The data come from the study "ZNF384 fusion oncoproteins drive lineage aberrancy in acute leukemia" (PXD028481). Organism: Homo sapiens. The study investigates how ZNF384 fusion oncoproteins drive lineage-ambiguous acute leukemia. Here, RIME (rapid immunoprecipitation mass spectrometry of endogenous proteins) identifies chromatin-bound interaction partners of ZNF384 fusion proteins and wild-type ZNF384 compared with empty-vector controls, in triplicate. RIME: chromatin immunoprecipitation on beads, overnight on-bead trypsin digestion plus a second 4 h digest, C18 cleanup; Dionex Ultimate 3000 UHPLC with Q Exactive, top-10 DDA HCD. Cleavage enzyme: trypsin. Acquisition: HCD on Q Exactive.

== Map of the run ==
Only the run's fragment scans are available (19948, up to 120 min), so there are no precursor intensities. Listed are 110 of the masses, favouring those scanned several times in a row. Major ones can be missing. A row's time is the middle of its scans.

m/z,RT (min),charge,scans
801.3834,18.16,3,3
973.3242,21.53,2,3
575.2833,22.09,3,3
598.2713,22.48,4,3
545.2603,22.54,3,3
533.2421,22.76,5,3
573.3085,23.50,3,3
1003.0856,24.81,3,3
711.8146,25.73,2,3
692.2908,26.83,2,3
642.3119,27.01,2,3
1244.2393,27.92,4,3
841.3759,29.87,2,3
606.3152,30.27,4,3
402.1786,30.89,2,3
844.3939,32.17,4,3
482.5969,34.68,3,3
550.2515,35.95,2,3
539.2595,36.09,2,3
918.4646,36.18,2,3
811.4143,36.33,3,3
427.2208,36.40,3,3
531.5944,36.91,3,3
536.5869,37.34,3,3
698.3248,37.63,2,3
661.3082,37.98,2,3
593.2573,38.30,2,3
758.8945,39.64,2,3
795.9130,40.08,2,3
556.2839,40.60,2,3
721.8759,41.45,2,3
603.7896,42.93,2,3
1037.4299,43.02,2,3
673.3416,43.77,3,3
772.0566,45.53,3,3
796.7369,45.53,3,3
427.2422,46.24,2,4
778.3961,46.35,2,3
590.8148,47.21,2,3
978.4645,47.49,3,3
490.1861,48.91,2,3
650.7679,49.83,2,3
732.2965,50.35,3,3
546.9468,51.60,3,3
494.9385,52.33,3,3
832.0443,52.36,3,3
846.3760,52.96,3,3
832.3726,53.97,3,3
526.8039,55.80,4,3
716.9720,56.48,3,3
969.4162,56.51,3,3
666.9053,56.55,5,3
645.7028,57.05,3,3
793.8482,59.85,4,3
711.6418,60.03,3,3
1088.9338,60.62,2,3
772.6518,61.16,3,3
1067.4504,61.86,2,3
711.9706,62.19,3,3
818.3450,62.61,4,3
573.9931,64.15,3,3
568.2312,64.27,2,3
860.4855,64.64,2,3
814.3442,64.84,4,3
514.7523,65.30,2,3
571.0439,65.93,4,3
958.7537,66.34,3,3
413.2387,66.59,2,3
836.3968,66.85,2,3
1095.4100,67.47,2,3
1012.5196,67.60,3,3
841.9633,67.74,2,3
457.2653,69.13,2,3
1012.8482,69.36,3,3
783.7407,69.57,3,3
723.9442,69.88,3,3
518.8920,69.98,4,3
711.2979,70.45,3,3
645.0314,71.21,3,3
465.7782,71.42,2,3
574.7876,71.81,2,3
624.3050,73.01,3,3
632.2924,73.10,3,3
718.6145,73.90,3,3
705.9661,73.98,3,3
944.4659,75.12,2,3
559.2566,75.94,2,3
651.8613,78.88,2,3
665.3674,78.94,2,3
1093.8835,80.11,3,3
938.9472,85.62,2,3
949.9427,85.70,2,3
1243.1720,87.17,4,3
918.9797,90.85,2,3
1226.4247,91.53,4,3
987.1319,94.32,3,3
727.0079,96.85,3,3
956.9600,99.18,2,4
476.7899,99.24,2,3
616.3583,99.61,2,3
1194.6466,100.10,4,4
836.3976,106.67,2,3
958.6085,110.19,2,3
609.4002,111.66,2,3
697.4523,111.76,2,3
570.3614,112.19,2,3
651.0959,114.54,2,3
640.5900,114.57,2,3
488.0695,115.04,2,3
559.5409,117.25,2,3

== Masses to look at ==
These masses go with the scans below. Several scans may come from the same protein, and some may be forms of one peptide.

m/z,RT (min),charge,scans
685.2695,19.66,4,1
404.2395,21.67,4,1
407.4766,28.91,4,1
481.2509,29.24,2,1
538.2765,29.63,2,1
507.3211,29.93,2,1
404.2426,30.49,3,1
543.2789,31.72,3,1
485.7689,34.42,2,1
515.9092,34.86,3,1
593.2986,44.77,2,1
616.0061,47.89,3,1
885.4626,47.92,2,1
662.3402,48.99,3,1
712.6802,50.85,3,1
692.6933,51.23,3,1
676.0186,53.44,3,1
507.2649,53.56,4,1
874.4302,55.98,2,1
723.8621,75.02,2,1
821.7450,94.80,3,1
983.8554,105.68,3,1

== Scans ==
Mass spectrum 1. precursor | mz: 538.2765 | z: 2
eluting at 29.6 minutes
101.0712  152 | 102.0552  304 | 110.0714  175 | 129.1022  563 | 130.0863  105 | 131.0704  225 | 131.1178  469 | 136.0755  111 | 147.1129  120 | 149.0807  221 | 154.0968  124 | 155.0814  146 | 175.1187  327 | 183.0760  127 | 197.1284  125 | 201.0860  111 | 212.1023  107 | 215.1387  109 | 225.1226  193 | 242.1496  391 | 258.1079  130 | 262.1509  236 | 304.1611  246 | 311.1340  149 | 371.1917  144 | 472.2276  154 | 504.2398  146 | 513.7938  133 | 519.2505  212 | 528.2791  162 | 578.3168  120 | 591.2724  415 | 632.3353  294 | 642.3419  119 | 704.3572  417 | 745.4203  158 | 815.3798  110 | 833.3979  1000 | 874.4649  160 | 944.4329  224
Fragment matches: nothing assigned
Call: no confident match

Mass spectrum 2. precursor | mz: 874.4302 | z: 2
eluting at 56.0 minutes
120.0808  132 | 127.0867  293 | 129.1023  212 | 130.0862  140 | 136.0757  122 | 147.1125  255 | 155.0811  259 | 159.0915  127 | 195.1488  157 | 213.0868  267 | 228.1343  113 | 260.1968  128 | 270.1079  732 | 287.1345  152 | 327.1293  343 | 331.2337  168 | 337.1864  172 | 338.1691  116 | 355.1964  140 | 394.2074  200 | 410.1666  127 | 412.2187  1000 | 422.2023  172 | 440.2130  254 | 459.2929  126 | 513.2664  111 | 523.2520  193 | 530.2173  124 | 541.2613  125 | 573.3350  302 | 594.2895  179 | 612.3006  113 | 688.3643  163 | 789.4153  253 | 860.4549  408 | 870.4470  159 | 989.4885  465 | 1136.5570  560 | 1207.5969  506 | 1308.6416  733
Fragment matches: 147.1125 y1; 260.1968 y2; 331.2337 y3; 459.2929 y4; 573.3350 y5; 688.3643 y6; 789.4153 y7; 989.4885 y9; 1136.5570 y10; 1207.5969 y11; 1308.6416 y12; 155.0811 b2; 270.1079 b3; 327.1293 b4; 440.2130 b5; 541.2613 b6; 612.3006 b7; 129.1023 y1-18; 130.0862 y1-17; 422.2023 b5-18; 523.2520 b6-18; 594.2895 b7-18; 127.0867 a2; 412.2187 a5; 513.2664 a6; 213.0868 internal PD; 120.0808 imm. F
Call: GPDGLTAFEATDNQAIK [firm, 99%]
Protein: Myotrophin (MTPN, P58546)

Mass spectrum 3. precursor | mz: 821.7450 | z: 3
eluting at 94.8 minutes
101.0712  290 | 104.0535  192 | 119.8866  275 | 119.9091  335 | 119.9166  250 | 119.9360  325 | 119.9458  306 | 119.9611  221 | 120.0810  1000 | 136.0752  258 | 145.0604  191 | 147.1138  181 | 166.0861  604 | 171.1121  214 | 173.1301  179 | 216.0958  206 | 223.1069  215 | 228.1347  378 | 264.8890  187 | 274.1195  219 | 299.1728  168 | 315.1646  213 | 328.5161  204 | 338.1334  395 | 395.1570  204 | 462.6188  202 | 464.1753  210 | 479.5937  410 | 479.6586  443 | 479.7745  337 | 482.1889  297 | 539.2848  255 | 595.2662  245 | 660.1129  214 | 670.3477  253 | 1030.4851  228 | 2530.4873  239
Fragment matches: 166.0861 y1; 223.1069 y2; 338.1334 y3; 395.1570 y4; 482.1889 y5; 595.2662 y6; 299.1728 b3; 670.3477 b7; 464.1753 y5-18; 539.2848 b6-17; 315.1646 internal SIN; 101.0712 imm. Q; 104.0535 imm. M; 120.0810 imm. F
Call: LANSGINVMQVADLQSINISGN(deam)GF [good, 85%]
Protein: Transcription factor Sp1 (SP1, P08047)

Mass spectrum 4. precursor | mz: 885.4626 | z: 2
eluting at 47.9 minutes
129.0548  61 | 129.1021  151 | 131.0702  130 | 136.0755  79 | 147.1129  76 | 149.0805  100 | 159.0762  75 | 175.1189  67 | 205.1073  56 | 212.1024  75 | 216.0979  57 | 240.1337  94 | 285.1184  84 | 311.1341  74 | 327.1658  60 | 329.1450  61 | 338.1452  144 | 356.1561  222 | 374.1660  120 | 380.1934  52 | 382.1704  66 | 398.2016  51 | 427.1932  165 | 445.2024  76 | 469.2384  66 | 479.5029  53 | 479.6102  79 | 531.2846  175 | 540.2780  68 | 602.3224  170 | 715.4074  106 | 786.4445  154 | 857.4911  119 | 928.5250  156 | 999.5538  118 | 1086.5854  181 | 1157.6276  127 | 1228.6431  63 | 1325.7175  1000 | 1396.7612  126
Fragment matches: 175.1189 y1; 531.2846 y5; 602.3224 y6; 715.4074 y7; 786.4445 y8; 857.4911 y9; 928.5250 y10; 999.5538 y11; 1086.5854 y12; 1157.6276 y13; 1228.6431 y14; 1325.7175 y15; 1396.7612 y16; 216.0979 b3; 374.1660 b5; 445.2024 b6; 285.1184 b4-18; 356.1561 b5-18; 427.1932 b6-18; 159.0762 internal AS; 240.1337 internal AAP; 327.1658 internal SAAP; 398.2016 internal PAASA; 469.2384 internal PAASAA
Call: SGASAAPAASAAAALAPSATR [firm, 99%]
Protein: Centromere protein V (CENPV, Q7Z7K6)

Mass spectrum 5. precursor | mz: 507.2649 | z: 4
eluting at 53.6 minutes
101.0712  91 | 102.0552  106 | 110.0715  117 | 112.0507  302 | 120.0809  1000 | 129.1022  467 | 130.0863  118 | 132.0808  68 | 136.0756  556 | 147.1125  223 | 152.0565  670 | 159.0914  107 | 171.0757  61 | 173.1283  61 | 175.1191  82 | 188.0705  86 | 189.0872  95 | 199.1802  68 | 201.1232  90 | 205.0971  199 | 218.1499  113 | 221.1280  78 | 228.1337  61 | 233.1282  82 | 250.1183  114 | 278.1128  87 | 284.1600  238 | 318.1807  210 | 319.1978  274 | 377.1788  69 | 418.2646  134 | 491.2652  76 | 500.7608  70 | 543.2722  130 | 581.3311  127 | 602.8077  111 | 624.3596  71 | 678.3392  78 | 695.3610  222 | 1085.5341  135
Fragment matches: 147.1125 y1; 218.1499 y2; 319.1978 y3; 418.2646 y4; 581.3311 y5; 1085.5341 b11; 543.2722 b11^2+; 129.1022 y1-18; 130.0863 y1-17; 201.1232 y2-17; 678.3392 y6-17; 205.0971 internal GF; 228.1337 internal VAG; 250.1183 internal NY-28; 278.1128 internal NY; 377.1788 internal VNY; 110.0715 imm. H; 120.0809 imm. F; 136.0756 imm. Y
Call: DKVAGHSLGYGFVNYVTAK [good, 90%]
Protein: ELAV-like protein 1 (ELAVL1, Q15717)

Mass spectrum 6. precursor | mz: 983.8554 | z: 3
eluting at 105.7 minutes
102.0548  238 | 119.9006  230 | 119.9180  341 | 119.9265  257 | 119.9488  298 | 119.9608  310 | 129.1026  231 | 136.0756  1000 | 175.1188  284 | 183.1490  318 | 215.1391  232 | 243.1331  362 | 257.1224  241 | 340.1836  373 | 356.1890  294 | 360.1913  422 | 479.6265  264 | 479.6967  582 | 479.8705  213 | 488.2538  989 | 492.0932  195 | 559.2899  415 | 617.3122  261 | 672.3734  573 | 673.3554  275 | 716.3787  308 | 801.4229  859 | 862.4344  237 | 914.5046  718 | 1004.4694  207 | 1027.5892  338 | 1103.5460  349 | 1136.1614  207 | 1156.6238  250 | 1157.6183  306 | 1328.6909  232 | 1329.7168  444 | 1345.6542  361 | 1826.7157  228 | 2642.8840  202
Fragment matches: 175.1188 y1; 488.2538 y5; 559.2899 y6; 672.3734 y7; 801.4229 y8; 914.5046 y9; 1027.5892 y10; 1156.6238 y11; 1328.6909 y13; 356.1890 b5; 1004.4694 b11; 1103.5460 b12; 1345.6542 b14; 129.1026 a2; 215.1391 internal LT; 243.1331 internal LE; 257.1224 internal NAA; 360.1913 internal PVY; 102.0548 imm. E; 136.0756 imm. Y; 1157.6183 y11 isotope
Call: VGAGAPVYM(ox)AAVLEYLTAEILELAGNAAR [good, 90%]
Protein: Histone H2A type 2-A (H2AC18, Q6FI13) (or a close relative)

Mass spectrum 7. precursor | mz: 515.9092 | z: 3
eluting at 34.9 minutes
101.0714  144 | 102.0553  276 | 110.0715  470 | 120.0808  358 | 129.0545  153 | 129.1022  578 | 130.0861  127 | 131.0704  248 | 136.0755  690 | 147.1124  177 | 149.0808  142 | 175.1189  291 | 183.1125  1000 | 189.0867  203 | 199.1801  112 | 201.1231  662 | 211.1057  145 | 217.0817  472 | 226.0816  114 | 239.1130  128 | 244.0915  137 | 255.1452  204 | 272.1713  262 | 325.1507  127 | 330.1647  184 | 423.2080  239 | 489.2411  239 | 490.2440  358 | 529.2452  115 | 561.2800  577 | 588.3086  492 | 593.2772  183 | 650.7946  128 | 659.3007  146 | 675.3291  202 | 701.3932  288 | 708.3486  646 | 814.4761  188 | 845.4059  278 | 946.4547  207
Fragment matches: 175.1189 y1; 272.1713 y2; 490.2440 y4; 561.2800 y5; 708.3486 y6; 845.4059 y7; 423.2080 y7^2+; 946.4547 y8; 659.3007 y11^2+; 255.1452 y2-17; 529.2452 y9-17^2+; 593.2772 y10-18^2+; 650.7946 y11-17^2+; 211.1057 b2-18; 325.1507 b3-18; 102.0553 a1; 201.1231 a2; 226.0816 internal NE-18; 239.1130 internal TH; 244.0915 internal NE; 101.0714 imm. Q; 110.0715 imm. H; 120.0808 imm. F
Call: EVNEQTHFASMPR [firm, 99%]
Protein: NF-kappa-B-repressing factor (NKRF, O15226)

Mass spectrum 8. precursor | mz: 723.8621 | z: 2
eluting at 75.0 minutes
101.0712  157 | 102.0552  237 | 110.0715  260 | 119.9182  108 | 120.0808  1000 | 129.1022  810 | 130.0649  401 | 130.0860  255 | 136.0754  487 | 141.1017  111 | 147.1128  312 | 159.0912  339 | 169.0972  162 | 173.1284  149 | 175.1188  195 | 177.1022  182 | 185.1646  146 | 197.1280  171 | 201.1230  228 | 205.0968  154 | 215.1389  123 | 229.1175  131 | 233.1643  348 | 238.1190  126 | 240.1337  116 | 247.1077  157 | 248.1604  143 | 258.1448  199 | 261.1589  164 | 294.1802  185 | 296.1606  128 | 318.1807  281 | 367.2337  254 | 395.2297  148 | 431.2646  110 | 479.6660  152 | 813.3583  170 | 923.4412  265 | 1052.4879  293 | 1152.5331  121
Fragment matches: 147.1128 y1; 923.4412 y8; 1052.4879 y9; 296.1606 b3; 395.2297 b4; 129.1022 y1-18; 130.0860 y1-17; 201.1230 y2-17; 367.2337 a4; 101.0712 imm. Q; 102.0552 imm. E; 120.0808 imm. F
Call: (pyro)-QALVEFENIDSAK [good, 90%]
Protein: Heterogeneous nuclear ribonucleoprotein L-like (HNRNPLL, Q8WVV9)

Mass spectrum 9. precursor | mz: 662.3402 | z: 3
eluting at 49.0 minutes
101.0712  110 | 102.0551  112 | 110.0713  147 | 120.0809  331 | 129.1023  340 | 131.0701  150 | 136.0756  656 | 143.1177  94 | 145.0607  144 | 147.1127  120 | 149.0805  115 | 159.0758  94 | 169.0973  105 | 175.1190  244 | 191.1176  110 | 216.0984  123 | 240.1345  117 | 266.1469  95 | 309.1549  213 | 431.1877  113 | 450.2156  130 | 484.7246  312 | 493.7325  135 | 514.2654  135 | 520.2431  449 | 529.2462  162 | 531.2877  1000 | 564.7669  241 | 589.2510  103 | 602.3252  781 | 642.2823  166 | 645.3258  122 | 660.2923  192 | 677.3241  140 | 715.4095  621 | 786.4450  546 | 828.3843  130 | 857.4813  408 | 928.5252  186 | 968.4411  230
Relative to scan 4, this peptide measures about 215.09 Da heavier. Recurring here: scan 4's b3, y1, y5, y6, y7, y8, y9 and y10. Shifted by that mass: scan 4's b5 to 589.2510 (b8 here), b6 to 660.2923 (b9 here).
Fragment matches: 175.1190 y1; 531.2877 y5; 266.1469 y5^2+; 602.3252 y6; 715.4095 y7; 786.4450 y8; 857.4813 y9; 928.5252 y10; 145.0607 b2; 216.0984 b3; 431.1877 b6; 589.2510 b8; 660.2923 b9; 828.3843 b11; 514.2654 y5-17; 642.2823 b9-18; 968.4411 b13-18; 159.0758 internal AS; 169.0973 internal AP; 240.1345 internal AAP
Call: SGASGASAAPAASAAAALAPSATR [firm, 99%]
Protein: Centromere protein V (CENPV, Q7Z7K6)

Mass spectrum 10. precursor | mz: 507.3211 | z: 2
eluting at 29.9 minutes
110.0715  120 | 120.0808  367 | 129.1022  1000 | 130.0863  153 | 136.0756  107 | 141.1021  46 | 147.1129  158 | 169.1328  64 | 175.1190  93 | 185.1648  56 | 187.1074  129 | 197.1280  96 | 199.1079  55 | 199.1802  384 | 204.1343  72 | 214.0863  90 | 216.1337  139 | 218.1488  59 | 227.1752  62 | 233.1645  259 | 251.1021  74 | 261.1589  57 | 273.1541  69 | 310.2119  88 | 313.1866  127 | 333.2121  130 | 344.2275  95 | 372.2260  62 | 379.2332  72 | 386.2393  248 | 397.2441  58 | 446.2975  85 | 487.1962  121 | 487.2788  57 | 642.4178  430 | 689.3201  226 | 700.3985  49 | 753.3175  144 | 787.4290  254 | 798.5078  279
Fragment matches: 147.1129 y1; 333.2121 y3; 446.2975 y4; 642.4178 y6; 798.5078 y8; 216.1337 b2; 273.1541 b3; 372.2260 b4; 129.1022 y1-18; 130.0863 y1-17; 199.1079 b2-17; 344.2275 a4; 310.2119 internal PVI; 397.2441 internal PVIS
Call: SKGVPVISVK [firm, 99%]
Protein: Scaffold attachment factor B1 (SAFB, Q15424)

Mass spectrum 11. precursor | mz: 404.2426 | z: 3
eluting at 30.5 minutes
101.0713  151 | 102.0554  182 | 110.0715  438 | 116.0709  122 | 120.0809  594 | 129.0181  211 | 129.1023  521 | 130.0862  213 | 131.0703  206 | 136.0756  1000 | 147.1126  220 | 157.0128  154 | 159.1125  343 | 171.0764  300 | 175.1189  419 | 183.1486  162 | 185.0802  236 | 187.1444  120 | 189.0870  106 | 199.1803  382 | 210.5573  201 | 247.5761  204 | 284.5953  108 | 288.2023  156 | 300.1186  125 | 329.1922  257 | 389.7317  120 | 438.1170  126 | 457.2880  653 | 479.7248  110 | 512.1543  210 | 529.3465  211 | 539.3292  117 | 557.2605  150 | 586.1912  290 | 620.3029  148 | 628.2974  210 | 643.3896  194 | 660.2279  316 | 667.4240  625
Fragment matches: 147.1126 y1; 457.2880 y4; 667.4240 y6; 129.1023 y1-18; 130.0862 y1-17; 389.7317 y7-18^2+; 199.1803 a2; 102.0554 imm. E
Call: IISTEPLPGRK [good, 90%]
Protein: La-related protein 7 (LARP7, Q4G0J3)

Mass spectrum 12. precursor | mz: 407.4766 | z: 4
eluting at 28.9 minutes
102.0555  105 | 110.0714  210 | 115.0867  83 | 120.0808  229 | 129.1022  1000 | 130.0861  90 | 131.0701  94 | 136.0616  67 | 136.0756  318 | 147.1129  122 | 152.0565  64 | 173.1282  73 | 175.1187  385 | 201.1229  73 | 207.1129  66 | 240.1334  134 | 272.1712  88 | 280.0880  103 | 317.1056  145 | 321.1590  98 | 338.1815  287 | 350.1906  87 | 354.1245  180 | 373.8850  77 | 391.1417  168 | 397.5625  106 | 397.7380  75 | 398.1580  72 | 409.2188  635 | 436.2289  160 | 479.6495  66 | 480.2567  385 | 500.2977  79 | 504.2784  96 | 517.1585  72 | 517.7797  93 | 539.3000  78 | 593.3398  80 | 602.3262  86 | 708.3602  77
Fragment matches: 147.1129 y1; 539.3000 b10^2+; 129.1022 y1-18; 130.0861 y1-17; 102.0555 imm. E; 110.0714 imm. H
Call: KITDGLHALQEASNK picked at isotope +2 [tentative, 45%]
Protein: Structural maintenance of chromosomes protein 2 (SMC2, O95347), if the peptide is right

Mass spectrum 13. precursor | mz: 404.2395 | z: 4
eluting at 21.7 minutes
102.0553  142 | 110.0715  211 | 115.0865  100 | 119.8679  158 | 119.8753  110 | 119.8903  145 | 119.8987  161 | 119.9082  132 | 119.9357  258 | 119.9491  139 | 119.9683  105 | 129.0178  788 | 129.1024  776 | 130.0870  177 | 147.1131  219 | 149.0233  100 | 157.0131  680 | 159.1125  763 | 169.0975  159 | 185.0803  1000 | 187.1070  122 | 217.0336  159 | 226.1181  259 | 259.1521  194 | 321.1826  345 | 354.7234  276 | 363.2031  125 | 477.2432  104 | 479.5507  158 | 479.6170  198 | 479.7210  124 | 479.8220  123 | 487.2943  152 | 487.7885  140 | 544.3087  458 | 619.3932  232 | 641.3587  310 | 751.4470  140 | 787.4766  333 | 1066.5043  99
Fragment matches: 147.1131 y1; 544.3087 y5; 641.3587 y6; 321.1826 y6^2+; 187.1070 b2; 354.7234 b7^2+; 487.2943 b10^2+; 129.1024 y1-18; 130.0870 y1-17; 169.0975 b2-18; 787.4766 b8-18; 159.1125 a2; 363.2031 internal PAPP
Call: SVKKPAPPPAPPQATK [good, 90%]
Protein: Zinc finger CCCH domain-containing protein 18 (ZC3H18, Q86VM9)

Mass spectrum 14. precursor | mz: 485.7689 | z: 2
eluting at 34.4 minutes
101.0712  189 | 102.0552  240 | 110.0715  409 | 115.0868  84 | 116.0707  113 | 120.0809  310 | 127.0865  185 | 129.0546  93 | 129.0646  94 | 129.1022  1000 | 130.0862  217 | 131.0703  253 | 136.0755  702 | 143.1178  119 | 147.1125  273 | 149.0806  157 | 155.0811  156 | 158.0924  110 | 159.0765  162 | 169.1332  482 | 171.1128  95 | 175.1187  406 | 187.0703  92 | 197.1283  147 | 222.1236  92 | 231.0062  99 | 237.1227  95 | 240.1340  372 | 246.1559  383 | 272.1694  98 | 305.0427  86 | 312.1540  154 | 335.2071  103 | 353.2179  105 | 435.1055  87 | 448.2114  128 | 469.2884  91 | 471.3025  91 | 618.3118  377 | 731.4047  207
Fragment matches: 175.1187 y1; 246.1559 y2; 448.2114 y4; 731.4047 y7; 240.1340 b2; 353.2179 b3; 158.0924 y1-17; 222.1236 b2-18; 335.2071 b3-18; 101.0712 imm. Q
Call: (pyro)-QKIGLSDAR [firm, 99%]
Protein: Polymerase delta-interacting protein 3 (POLDIP3, Q9BY77)

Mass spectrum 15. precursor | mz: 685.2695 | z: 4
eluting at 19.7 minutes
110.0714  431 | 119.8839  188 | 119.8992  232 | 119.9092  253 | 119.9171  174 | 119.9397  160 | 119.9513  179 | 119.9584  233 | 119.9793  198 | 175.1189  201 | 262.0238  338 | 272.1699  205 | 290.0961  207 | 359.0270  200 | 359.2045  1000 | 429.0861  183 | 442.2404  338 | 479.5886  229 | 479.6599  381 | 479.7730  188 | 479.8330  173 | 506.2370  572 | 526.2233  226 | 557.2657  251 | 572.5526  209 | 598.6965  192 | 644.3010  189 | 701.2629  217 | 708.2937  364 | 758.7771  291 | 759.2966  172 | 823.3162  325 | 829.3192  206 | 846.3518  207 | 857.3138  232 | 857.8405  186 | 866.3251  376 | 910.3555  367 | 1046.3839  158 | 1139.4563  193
Fragment matches: 175.1189 y1; 359.2045 y3; 506.2370 y4; 708.2937 y6; 823.3162 y7; 910.3555 y8; 290.0961 b3; 526.2233 b5; 1046.3839 b11; 701.2629 b14^2+; 758.7771 b15^2+; 866.3251 b18^2+; 442.2404 y4-64; 557.2657 y5-64; 644.3010 y6-64; 846.3518 y8-64; 857.3138 b18-18^2+; 110.0714 imm. H
Call: SSDVHSSGSSDAHM(ox)DASGPSDSDM(ox)PSR [good, 90%]
Protein: U2 snRNP-associated SURP motif-containing protein (U2SURP, O15042)

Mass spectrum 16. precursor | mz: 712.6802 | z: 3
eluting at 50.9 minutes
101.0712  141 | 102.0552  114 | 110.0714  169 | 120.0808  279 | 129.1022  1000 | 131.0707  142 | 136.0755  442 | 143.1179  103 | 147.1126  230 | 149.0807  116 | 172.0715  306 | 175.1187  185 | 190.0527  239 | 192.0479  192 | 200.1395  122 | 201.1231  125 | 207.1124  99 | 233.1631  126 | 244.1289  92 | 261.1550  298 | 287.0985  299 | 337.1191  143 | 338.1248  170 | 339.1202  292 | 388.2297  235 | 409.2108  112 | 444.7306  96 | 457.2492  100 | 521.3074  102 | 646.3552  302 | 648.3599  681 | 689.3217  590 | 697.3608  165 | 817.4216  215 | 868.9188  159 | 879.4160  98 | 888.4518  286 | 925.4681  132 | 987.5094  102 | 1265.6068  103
Fragment matches: 175.1187 y1; 388.2297 y3; 689.3217 y6; 817.4216 y7; 409.2108 y7^2+; 888.4518 y8; 444.7306 y8^2+; 1265.6068 y11; 697.3608 y12^2+; 868.9188 y15^2+; 925.4681 y16^2+; 172.0715 b2; 287.0985 b3; 102.0552 imm. E; 136.0755 imm. Y
Call: NGDLDEVKDYVAKGEDVNR [firm, 99%]
Protein: Myotrophin (MTPN, P58546)

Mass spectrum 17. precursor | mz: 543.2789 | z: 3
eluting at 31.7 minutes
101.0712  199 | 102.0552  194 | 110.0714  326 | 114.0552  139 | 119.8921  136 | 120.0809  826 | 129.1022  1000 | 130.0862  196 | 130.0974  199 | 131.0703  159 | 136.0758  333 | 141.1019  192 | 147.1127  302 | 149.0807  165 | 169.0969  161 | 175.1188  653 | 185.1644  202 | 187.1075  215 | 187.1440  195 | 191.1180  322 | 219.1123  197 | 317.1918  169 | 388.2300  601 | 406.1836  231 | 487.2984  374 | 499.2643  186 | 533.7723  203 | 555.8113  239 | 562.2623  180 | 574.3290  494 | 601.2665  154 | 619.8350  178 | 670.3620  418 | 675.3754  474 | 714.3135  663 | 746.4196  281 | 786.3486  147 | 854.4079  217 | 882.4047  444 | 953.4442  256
Fragment matches: 175.1188 y1; 317.1918 y3; 388.2300 y4; 487.2984 y5; 574.3290 y6; 675.3754 y7; 746.4196 y8; 114.0552 b1; 714.3135 b6; 406.1836 b7^2+; 882.4047 b8; 953.4442 b9; 562.2623 b11-18^2+; 854.4079 a8; 141.1019 internal PA-28; 169.0969 internal PA; 187.1075 internal SV; 101.0712 imm. Q
Call: (ac)-ASQNRDPAATSVAAAR [firm, 99%]
Protein: Ubiquitin-conjugating enzyme E2 C (UBE2C, O00762)

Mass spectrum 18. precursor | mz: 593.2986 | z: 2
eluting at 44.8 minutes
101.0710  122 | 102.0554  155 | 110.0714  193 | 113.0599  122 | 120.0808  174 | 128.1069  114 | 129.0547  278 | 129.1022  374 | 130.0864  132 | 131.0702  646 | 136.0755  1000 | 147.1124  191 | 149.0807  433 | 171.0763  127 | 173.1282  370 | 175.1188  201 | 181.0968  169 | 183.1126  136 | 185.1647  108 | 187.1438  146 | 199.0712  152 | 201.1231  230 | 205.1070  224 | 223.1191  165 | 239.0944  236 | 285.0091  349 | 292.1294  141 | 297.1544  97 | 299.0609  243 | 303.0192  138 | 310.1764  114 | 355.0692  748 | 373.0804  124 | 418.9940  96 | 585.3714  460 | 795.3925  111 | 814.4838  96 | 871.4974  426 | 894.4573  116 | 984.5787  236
Fragment matches: 147.1124 y1; 795.3925 y7; 894.4573 y8; 292.1294 b2; 129.1022 y1-18; 130.0864 y1-17; 101.0710 imm. Q; 102.0554 imm. E; 136.0755 imm. Y
Call: YQVSLTESMK [good, 90%]
Protein: Endothelial transcription factor GATA-2 (GATA2, P23769)

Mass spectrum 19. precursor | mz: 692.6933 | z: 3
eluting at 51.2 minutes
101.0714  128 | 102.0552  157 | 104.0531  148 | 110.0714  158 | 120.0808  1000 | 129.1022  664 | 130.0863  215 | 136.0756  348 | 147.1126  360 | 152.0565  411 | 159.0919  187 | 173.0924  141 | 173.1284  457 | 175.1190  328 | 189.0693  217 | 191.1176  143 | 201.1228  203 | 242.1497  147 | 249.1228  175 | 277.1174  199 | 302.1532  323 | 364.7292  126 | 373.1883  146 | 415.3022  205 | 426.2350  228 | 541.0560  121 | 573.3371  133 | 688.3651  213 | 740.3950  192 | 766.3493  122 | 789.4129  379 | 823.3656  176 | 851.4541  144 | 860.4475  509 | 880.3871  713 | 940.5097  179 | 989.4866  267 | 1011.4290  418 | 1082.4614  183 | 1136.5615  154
Against scan 2, the neutral mass is about 328.21 Da heavier. The peaks in common include scan 2's y1, y5, y6, y7, y9 and y10. Moved by the same mass: that scan's b7 to 940.5097 (b10 here).
Fragment matches: 147.1126 y1; 573.3371 y5; 688.3651 y6; 789.4129 y7; 860.4475 y8; 989.4866 y9; 1136.5615 y10; 201.1228 b2; 242.1497 b5^2+; 940.5097 b10; 129.1022 y1-18; 130.0863 y1-17; 851.4541 b9-18; 426.2350 b9-18^2+; 173.1284 a2; 173.0924 internal TA; 249.1228 internal FE-28; 277.1174 internal FE; 101.0714 imm. Q; 102.0552 imm. E; 120.0808 imm. F
Call: TVKGPDGLTAFEATDNQAIK [good, 90%]
Protein: Myotrophin (MTPN, P58546)

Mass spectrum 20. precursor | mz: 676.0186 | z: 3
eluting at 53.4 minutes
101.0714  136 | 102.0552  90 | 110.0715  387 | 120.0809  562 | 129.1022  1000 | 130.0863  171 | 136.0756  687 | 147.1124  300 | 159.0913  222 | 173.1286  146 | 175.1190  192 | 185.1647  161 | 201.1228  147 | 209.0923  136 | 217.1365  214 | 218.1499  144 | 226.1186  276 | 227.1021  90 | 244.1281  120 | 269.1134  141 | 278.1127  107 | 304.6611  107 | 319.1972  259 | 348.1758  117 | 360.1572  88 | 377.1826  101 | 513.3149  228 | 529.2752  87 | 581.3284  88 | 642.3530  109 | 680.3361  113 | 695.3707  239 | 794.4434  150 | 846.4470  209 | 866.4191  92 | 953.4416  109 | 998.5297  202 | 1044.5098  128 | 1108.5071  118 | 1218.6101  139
The same neutral mass as scan 5, at another charge and at about the same time. Recurring here: that scan's y1, y2, y3 and y5.
Fragment matches: 147.1124 y1; 218.1499 y2; 319.1972 y3; 581.3284 y5; 695.3707 y6; 794.4434 y7; 998.5297 y9; 1218.6101 y11; 244.1281 b2; 304.6611 b6^2+; 348.1758 b7^2+; 129.1022 y1-18; 130.0863 y1-17; 201.1228 y2-17; 226.1186 b2-18; 227.1021 b2-17; 278.1127 internal NY; 377.1826 internal VNY; 110.0715 imm. H; 120.0809 imm. F; 136.0756 imm. Y
Call: DKVAGHSLGYGFVNYVTAK [firm, 99%]
Protein: ELAV-like protein 1 (ELAVL1, Q15717)

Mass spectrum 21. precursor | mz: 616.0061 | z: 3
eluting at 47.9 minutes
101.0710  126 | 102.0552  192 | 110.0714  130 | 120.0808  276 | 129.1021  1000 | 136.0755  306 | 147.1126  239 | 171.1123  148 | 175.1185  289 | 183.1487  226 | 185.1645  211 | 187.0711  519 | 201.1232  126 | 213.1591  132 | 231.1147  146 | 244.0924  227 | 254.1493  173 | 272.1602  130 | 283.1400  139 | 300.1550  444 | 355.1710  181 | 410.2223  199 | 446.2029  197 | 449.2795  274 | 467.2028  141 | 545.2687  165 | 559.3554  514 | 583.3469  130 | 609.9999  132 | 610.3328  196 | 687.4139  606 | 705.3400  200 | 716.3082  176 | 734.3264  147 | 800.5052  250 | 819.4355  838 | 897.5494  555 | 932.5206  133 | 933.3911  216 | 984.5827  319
Fragment matches: 147.1126 y1; 897.5494 y9; 449.2795 y9^2+; 984.5827 y10; 129.1021 y1-18; 201.1232 y2-17; 272.1602 y3-17; 609.9999 precursor-18^3+; 610.3328 precursor-17^3+; 300.1550 internal DAI; 102.0552 imm. E; 136.0755 imm. Y
Call: KEGYDLRSDAIPIVAAK [tentative, 60%]
Protein: Nebulin (NEB, P20929), if the peptide is right

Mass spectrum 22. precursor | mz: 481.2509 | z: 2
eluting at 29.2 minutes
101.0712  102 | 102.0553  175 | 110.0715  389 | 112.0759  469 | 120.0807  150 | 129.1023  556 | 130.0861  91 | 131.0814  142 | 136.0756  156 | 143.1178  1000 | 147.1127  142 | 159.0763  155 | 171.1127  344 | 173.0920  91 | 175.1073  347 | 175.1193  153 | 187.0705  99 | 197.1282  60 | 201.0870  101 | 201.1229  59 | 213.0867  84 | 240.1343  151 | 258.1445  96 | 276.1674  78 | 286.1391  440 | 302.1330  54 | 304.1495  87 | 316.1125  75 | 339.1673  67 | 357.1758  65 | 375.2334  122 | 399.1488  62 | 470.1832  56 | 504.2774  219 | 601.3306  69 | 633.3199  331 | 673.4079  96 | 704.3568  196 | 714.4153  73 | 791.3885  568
Fragment matches: 175.1193 y1; 276.1674 y2; 375.2334 y3; 504.2774 y4; 633.3199 y5; 704.3568 y6; 791.3885 y7; 171.1127 b2; 258.1445 b3; 240.1343 b3-18; 143.1178 a2; 131.0814 internal SA-28; 159.0763 internal SA; 173.0920 internal AE-28; 201.0870 internal AE; 201.1229 internal LS; 102.0553 imm. E
Call: GLSAEEVTR [firm, 99%]
Protein: Transcription factor MafF (MAFF, Q9ULX9)

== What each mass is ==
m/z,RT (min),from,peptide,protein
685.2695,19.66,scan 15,SSDVHSSGSSDAHM(ox)DASGPSDSDM(ox)PSR,U2SURP
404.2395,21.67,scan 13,SVKKPAPPPAPPQATK,ZC3H18
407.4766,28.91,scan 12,KITDGLHALQEASNK picked at isotope +2 (only a guess),"SMC2, if the peptide is right"
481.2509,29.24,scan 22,GLSAEEVTR,MAFF
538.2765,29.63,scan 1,unassigned,-
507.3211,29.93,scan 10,SKGVPVISVK,SAFB
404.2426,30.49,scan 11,IISTEPLPGRK,LARP7
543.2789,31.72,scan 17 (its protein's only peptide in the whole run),(ac)-ASQNRDPAATSVAAAR,UBE2C (rests on one peptide)
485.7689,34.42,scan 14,(pyro)-QKIGLSDAR,POLDIP3
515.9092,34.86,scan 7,EVNEQTHFASMPR,NKRF
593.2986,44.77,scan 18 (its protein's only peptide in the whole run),YQVSLTESMK,GATA2 (rests on one peptide)
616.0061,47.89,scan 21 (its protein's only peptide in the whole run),KEGYDLRSDAIPIVAAK (uncertain),"NEB, if the peptide is right (rests on one peptide)"
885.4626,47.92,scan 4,SGASAAPAASAAAALAPSATR,CENPV
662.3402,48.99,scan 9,SGASGASAAPAASAAAALAPSATR,CENPV
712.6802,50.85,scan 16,NGDLDEVKDYVAKGEDVNR,MTPN
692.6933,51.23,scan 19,TVKGPDGLTAFEATDNQAIK,MTPN
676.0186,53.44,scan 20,DKVAGHSLGYGFVNYVTAK,ELAVL1
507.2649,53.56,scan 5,DKVAGHSLGYGFVNYVTAK,ELAVL1
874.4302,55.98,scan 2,GPDGLTAFEATDNQAIK,MTPN
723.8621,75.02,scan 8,(pyro)-QALVEFENIDSAK,HNRNPLL
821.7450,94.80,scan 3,LANSGINVMQVADLQSINISGN(deam)GF,SP1
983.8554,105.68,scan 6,VGAGAPVYM(ox)AAVLEYLTAEILELAGNAAR,H2AC18 (or a close relative)

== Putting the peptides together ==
- Scans 2, 16 and 19: 3 peptides of Myotrophin (MTPN, P58546). These scans cover residues 12-30 and 95-114 of its 118 residues.
- Scans 4 and 9: 2 peptides of Centromere protein V (CENPV, Q7Z7K6). These scans cover residues 18-41 of its 275 residues.